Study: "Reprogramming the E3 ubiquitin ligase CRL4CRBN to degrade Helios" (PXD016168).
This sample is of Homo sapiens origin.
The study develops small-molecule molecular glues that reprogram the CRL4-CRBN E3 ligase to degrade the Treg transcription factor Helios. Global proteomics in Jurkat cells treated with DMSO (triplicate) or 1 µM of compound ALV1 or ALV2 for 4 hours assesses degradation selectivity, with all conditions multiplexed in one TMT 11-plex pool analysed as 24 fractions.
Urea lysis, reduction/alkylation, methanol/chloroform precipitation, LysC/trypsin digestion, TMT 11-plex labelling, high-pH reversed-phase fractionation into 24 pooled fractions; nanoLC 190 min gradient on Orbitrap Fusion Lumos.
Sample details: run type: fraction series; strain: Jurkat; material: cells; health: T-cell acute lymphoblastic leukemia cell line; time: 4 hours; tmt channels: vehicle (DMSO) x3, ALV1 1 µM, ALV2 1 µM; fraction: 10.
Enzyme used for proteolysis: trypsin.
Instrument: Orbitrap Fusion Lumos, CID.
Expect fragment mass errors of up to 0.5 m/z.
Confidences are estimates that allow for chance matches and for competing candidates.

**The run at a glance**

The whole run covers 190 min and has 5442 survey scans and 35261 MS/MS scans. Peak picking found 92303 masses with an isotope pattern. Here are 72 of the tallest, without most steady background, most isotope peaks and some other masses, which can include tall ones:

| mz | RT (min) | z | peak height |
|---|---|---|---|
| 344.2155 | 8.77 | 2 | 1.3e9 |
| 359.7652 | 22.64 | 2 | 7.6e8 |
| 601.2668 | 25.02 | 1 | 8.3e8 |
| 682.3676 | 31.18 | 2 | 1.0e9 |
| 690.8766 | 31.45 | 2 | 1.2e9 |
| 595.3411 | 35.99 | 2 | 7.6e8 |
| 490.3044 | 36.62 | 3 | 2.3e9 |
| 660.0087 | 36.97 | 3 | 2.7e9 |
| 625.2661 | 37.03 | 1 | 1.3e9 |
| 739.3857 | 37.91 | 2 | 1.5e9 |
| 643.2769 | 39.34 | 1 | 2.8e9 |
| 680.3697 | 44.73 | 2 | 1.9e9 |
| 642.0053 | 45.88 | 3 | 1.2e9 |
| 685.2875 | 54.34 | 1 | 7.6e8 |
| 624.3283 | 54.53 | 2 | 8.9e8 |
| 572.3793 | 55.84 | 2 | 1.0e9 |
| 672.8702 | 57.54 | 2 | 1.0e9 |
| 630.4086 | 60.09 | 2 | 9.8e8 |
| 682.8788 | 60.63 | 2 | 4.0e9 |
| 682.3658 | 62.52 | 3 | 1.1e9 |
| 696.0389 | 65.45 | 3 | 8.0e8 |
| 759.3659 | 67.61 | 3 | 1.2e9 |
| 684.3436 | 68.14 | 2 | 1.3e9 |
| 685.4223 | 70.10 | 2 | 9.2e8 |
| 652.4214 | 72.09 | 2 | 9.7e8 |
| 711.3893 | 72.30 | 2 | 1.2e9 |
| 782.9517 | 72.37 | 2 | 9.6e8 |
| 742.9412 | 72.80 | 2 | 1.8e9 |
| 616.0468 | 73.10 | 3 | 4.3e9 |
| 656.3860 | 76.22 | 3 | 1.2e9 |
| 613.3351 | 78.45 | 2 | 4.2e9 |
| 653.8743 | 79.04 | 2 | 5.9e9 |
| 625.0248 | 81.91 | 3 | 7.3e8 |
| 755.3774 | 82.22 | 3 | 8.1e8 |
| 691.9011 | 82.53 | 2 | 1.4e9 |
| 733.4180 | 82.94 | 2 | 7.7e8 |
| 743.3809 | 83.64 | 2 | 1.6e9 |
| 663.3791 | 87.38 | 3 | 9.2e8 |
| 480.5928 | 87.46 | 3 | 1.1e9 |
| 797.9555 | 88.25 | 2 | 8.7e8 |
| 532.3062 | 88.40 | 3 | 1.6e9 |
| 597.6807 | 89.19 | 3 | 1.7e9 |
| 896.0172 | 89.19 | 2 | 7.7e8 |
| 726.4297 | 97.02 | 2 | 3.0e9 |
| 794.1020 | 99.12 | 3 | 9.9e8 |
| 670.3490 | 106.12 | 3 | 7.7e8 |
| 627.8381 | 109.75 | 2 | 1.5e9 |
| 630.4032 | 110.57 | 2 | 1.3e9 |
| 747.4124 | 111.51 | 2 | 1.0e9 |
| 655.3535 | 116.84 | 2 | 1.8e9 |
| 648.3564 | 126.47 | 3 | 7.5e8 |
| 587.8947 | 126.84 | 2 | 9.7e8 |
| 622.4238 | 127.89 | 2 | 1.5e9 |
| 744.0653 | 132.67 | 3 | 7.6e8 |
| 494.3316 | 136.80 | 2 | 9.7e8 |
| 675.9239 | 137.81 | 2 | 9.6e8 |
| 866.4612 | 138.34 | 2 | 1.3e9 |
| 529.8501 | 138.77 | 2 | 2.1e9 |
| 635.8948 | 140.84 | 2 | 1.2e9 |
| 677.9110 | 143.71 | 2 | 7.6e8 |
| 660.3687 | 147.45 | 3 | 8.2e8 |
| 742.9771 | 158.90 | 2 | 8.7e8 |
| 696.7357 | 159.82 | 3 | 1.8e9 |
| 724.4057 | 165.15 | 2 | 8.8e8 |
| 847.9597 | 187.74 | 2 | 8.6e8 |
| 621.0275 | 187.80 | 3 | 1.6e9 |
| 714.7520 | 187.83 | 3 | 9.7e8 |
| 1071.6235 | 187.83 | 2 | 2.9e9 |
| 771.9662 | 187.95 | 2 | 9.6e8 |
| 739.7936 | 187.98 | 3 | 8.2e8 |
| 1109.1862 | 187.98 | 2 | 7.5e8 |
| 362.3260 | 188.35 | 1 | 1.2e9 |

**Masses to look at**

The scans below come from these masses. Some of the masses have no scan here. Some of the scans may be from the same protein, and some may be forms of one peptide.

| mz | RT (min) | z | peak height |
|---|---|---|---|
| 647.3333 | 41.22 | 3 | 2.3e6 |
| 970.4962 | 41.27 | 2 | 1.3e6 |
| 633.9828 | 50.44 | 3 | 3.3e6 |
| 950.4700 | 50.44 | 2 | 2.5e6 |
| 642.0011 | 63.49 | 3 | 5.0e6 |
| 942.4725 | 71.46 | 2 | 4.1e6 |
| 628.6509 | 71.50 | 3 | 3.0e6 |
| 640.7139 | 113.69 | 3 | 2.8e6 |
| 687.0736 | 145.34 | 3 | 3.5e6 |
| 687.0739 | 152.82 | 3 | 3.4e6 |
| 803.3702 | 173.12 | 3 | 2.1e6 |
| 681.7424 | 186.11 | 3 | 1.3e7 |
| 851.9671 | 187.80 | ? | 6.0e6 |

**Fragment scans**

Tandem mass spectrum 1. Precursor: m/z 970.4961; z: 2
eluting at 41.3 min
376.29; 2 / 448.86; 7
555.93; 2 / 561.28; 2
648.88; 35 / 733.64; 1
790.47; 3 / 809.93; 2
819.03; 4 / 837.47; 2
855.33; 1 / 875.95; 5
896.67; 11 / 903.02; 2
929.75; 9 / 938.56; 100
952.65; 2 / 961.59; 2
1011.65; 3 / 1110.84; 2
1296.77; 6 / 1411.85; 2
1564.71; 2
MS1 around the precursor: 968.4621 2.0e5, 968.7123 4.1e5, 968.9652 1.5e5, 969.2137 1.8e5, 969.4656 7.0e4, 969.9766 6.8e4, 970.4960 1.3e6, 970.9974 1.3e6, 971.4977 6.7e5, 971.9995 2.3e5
Sequence: [Acetyl]-M[Oxidation]NGPADGEVDYK[TMT6plex]K[TMT6plex], probability 0.99
From: INO80 complex subunit E (INO80E, Q8NBZ0)
Fragment assignments: 376.29 -> y1; 648.88 -> y7^2+; 733.64 -> y2; 790.47 -> y10^2+; 819.03 -> y11^2+; 875.95 -> y12^2+; 896.67 -> y3; 961.59 -> prec-H2O^2+; 1011.65 -> y4; 1110.84 -> y5; 1296.77 -> y7; 1411.85 -> y8; 1564.71 -> b12

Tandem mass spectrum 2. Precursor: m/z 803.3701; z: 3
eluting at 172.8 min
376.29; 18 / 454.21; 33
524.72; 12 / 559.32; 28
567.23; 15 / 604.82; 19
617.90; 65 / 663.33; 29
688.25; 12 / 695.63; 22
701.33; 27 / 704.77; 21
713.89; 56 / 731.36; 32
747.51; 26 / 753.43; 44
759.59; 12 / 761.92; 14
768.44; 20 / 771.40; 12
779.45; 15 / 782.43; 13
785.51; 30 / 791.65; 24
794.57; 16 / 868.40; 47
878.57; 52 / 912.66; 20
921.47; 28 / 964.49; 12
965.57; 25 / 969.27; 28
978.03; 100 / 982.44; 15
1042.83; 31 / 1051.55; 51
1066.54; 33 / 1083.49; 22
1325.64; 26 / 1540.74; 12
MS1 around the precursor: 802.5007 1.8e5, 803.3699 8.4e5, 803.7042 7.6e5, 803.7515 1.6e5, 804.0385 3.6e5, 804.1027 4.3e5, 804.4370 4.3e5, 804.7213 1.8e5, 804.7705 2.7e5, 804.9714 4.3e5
Sequence: [TMT6plex]-GSDELFSTC[Carbamidomethyl]VTNGPFIM[Oxidation]SSN, probability 0.95
From: Polypyrimidine tract-binding protein 1 (PTBP1, P26599)
Fragment assignments: 454.21 -> y4; 567.23 -> y5; 663.33 -> b10^2+; 704.77 -> b11-H2O^2+; 713.89 -> b11^2+; 731.36 -> b5; 761.92 -> b12-H2O^2+; 868.40 -> y8; 878.57 -> b6; 912.66 -> b15-H2O^2+; 921.47 -> b15^2+; 964.49 -> y9-H2O; 965.57 -> b7; 969.27 -> b16-H2O^2+; 978.03 -> b16^2+; 982.44 -> y9; 1042.83 -> b17-H2O^2+; 1051.55 -> b17^2+; 1066.54 -> b8; 1083.49 -> y10; 1325.64 -> b10; 1540.74 -> b12

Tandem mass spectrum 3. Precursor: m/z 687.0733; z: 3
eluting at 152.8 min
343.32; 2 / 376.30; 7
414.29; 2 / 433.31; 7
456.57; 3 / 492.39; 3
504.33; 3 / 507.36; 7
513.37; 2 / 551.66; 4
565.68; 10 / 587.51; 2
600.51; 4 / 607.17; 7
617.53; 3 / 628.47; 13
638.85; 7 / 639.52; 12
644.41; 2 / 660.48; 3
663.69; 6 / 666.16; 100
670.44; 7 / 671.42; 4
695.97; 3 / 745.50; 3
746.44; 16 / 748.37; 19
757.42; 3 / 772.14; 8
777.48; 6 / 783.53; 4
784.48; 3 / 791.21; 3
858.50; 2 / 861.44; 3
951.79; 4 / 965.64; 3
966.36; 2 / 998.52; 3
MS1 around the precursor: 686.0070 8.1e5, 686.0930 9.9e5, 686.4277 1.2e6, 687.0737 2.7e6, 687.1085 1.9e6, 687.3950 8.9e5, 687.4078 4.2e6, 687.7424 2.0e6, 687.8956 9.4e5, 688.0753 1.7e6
Sequence: [TMT6plex]-K[TMT6plex]PLNAFM[Oxidation]LYMK[TMT6plex], probability 0.99
From: Lymphoid enhancer-binding factor 1 (LEF1, Q9UJU2) (or a close relative)
Fragment assignments: 376.30 -> y1; 507.36 -> y2; 565.68 -> b6^2+; 587.51 -> b1; 670.44 -> y3; 671.42 -> y3 isotope; 783.53 -> y4

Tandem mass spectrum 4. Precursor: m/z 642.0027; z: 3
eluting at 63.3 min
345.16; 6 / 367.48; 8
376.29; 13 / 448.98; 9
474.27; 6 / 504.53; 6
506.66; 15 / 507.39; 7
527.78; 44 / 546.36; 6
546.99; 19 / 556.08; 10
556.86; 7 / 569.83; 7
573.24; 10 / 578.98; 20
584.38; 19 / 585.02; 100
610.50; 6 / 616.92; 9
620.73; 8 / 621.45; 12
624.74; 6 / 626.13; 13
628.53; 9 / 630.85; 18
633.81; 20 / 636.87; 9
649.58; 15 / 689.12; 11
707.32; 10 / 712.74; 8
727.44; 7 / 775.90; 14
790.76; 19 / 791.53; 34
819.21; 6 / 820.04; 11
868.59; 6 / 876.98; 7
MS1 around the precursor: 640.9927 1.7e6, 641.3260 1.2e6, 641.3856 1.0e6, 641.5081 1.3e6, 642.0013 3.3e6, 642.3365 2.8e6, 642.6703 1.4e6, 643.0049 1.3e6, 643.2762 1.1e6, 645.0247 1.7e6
Relative to scan 1, the neutral mass is about 15.99 Da lighter. Shared peaks include scan 1's y1, y10^2+ and y11^2+.
Sequence: [Acetyl]-MNGPADGEVDYK[TMT6plex]K[TMT6plex], probability 0.99
From: INO80 complex subunit E (INO80E, Q8NBZ0)
Fragment assignments: 345.16 -> b3; 367.48 -> y2^2+; 376.29 -> y1; 527.78 -> y10^3+; 556.08 -> y5^2+; 620.73 -> y6^2+; 790.76 -> y10^2+; 819.21 -> y11^2+

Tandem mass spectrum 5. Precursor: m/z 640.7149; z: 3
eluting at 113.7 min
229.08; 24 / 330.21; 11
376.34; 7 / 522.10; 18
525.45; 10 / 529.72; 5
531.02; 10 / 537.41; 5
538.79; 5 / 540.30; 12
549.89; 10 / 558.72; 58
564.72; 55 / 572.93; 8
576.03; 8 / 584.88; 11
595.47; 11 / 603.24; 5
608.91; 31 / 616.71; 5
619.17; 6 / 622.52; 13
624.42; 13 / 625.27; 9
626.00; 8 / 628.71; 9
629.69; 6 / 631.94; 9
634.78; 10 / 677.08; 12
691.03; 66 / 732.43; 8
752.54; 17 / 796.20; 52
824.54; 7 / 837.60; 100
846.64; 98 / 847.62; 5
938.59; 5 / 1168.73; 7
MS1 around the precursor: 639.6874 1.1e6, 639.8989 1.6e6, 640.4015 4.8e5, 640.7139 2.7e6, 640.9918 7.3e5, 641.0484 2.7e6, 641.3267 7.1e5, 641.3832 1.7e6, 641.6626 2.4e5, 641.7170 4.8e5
Sequence: [TMT6plex]-VPVVQPSHAVHPLTPL, probability 0.99
From: Lymphoid enhancer-binding factor 1 (LEF1, Q9UJU2)
Fragment assignments: 229.08 -> y2; 330.21 -> y3; 525.45 -> b3; 531.02 -> b13^3+; 537.41 -> b8^2+; 540.30 -> y5; 564.72 -> b14^3+; 572.93 -> b9^2+; 576.03 -> y11-H2O^2+; 584.88 -> y11^2+; 622.52 -> b10^2+; 624.42 -> b4; 634.78 -> prec-H2O^3+; 691.03 -> b11^2+; 752.54 -> b5; 796.20 -> b13^2+; 837.60 -> b14-H2O^2+; 846.64 -> b14^2+; 1168.73 -> y11

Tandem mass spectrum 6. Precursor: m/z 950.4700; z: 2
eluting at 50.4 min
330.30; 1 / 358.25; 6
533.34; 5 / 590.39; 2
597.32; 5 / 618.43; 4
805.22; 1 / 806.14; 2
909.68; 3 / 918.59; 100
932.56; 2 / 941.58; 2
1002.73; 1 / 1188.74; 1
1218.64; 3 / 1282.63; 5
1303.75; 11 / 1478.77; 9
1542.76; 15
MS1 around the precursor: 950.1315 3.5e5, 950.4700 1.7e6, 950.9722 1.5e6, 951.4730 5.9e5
Sequence: [TMT6plex]-QPYPSSLSVDTSM[Oxidation]SR, probability 0.90
From: Lymphoid enhancer-binding factor 1 (LEF1, Q9UJU2)
Fragment assignments: 330.30 -> a1; 358.25 -> b1; 590.39 -> a3; 597.32 -> y5; 618.43 -> b3; 941.58 -> prec-H2O^2+; 1002.73 -> b7; 1188.74 -> b9; 1282.63 -> y12; 1303.75 -> b10; 1542.76 -> y14

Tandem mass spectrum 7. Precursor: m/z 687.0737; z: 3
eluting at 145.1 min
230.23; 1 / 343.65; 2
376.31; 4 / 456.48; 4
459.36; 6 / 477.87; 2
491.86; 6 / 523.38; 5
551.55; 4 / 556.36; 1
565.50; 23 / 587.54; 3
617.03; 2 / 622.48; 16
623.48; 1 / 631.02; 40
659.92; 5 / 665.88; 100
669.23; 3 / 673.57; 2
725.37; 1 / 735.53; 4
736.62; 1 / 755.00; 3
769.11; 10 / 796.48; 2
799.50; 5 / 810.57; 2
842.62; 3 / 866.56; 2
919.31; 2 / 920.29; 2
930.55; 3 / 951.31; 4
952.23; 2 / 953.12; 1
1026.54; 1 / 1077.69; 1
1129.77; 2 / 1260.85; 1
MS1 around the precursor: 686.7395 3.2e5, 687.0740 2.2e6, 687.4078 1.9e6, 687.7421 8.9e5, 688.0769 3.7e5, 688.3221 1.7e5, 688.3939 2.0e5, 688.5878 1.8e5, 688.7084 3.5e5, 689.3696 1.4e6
The same precursor as scan 3, but 8 min earlier. A modification may sit on another residue here, which would move the fragments between the two sites. Recurring here: that scan's b1, b6^2+ and y1.
Sequence: [TMT6plex]-K[TMT6plex]PLNAFMLYM[Oxidation]K[TMT6plex], probability 0.99
From: Lymphoid enhancer-binding factor 1 (LEF1, Q9UJU2) (or a close relative)
Fragment assignments: 376.31 -> y1; 456.48 -> b4^2+; 491.86 -> b5^2+; 523.38 -> y2; 565.50 -> b6^2+; 587.54 -> b1; 631.02 -> b7^2+; 769.11 -> b9^2+; 799.50 -> y4; 842.62 -> b10^2+; 930.55 -> y5; 1077.69 -> y6; 1129.77 -> b6; 1260.85 -> b7

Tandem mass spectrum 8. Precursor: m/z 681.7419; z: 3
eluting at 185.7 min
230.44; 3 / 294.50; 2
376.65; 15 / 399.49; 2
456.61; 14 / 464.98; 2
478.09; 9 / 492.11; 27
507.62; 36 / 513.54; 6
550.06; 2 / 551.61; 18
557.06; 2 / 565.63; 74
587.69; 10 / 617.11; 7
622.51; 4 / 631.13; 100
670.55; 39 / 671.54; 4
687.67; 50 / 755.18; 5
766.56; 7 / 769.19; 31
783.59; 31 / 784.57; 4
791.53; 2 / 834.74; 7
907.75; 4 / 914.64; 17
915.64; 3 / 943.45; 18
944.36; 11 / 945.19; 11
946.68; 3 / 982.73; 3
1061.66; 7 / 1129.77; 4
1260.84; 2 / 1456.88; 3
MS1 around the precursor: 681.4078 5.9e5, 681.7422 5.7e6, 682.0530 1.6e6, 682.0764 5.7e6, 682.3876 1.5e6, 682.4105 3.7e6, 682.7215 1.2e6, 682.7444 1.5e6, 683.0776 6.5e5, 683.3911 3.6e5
Compared with scan 3, the neutral mass is about 15.99 Da lighter. Recurring here: scan 3's b1, b6^2+, y1, y2, y3 and y4.
Sequence: [TMT6plex]-K[TMT6plex]PLNAFMLYMK[TMT6plex], probability 0.99
From: Lymphoid enhancer-binding factor 1 (LEF1, Q9UJU2) (or a close relative)
Fragment assignments: 294.50 -> b1^2+; 376.65 -> y1; 399.49 -> b3^2+; 456.61 -> b4^2+; 492.11 -> b5^2+; 507.62 -> y2; 565.63 -> b6^2+; 587.69 -> b1; 631.13 -> b7^2+; 670.55 -> y3; 671.54 -> y3 isotope; 687.67 -> b8^2+; 766.56 -> y4-NH3; 769.19 -> b9^2+; 783.59 -> y4; 784.57 -> y4 isotope; 834.74 -> b10^2+; 914.64 -> y5; 915.64 -> y5 isotope; 982.73 -> b5; 1061.66 -> y6; 1129.77 -> b6; 1260.84 -> b7; 1456.88 -> y10

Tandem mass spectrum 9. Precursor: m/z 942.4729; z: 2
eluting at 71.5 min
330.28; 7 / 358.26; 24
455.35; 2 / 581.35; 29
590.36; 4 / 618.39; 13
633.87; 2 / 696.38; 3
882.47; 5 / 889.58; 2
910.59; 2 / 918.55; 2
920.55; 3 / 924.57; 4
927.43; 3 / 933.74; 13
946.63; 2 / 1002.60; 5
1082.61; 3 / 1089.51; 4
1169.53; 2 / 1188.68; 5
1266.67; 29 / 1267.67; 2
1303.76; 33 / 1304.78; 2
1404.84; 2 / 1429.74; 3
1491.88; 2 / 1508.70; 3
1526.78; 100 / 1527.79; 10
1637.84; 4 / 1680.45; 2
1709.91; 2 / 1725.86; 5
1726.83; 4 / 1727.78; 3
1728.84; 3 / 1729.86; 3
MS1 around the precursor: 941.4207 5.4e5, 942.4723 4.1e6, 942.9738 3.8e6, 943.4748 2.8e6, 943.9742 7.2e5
Against scan 6, this peptide measures about 15.99 Da lighter. Shared peaks include that scan's b1, b3, b7, b9 and b10. Moved by the same mass: that scan's y5 to 581.35, y12 to 1266.67, y14 to 1526.78.
Sequence: [TMT6plex]-QPYPSSLSVDTSMSR, probability 0.99
From: Lymphoid enhancer-binding factor 1 (LEF1, Q9UJU2)
Fragment assignments: 330.28 -> a1; 358.26 -> b1; 455.35 -> b2; 581.35 -> y5; 590.36 -> a3; 618.39 -> b3; 633.87 -> y12^2+; 696.38 -> y6; 882.47 -> y8; 889.58 -> b6; 933.74 -> prec-H2O^2+; 1002.60 -> b7; 1082.61 -> y10; 1089.51 -> b8; 1188.68 -> b9; 1266.67 -> y12; 1267.67 -> y12 isotope; 1303.76 -> b10; 1304.78 -> b10 isotope; 1404.84 -> b11; 1429.74 -> y13; 1491.88 -> b12; 1508.70 -> y14-H2O; 1526.78 -> y14; 1527.79 -> y14 isotope; 1709.91 -> b14

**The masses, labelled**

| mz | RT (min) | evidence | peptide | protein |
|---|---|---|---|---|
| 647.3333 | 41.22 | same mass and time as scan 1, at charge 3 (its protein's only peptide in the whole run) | [Acetyl]-M[Oxidation]NGPADGEVDYK[TMT6plex]K[TMT6plex] | INO80E (rests on one peptide) |
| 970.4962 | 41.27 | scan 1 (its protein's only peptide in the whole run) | [Acetyl]-M[Oxidation]NGPADGEVDYK[TMT6plex]K[TMT6plex] | INO80E (rests on one peptide) |
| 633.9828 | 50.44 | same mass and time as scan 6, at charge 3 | [TMT6plex]-QPYPSSLSVDTSM[Oxidation]SR | LEF1 |
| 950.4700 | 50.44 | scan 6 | [TMT6plex]-QPYPSSLSVDTSM[Oxidation]SR | LEF1 |
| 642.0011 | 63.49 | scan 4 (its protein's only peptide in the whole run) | [Acetyl]-MNGPADGEVDYK[TMT6plex]K[TMT6plex] | INO80E (rests on one peptide) |
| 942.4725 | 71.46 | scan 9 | [TMT6plex]-QPYPSSLSVDTSMSR | LEF1 |
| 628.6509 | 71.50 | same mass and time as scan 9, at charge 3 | [TMT6plex]-QPYPSSLSVDTSMSR | LEF1 |
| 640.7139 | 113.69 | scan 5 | [TMT6plex]-VPVVQPSHAVHPLTPL | LEF1 |
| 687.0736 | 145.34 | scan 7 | [TMT6plex]-K[TMT6plex]PLNAFMLYM[Oxidation]K[TMT6plex] | LEF1 (or a close relative) |
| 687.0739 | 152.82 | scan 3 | [TMT6plex]-K[TMT6plex]PLNAFM[Oxidation]LYMK[TMT6plex] | LEF1 (or a close relative) |
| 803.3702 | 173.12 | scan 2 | [TMT6plex]-GSDELFSTC[Carbamidomethyl]VTNGPFIM[Oxidation]SSN | PTBP1 |
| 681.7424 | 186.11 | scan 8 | [TMT6plex]-K[TMT6plex]PLNAFMLYMK[TMT6plex] | LEF1 (or a close relative) |
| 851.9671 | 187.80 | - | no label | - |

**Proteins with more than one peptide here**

- Scans 3, 5, 6, 7, 8 and 9: 3 peptides of Lymphoid enhancer-binding factor 1 (LEF1, Q9UJU2). These scans cover residues 142-157, 227-241 and 301-311 of its 399 residues. 1 of the peptides could also come from a close relative.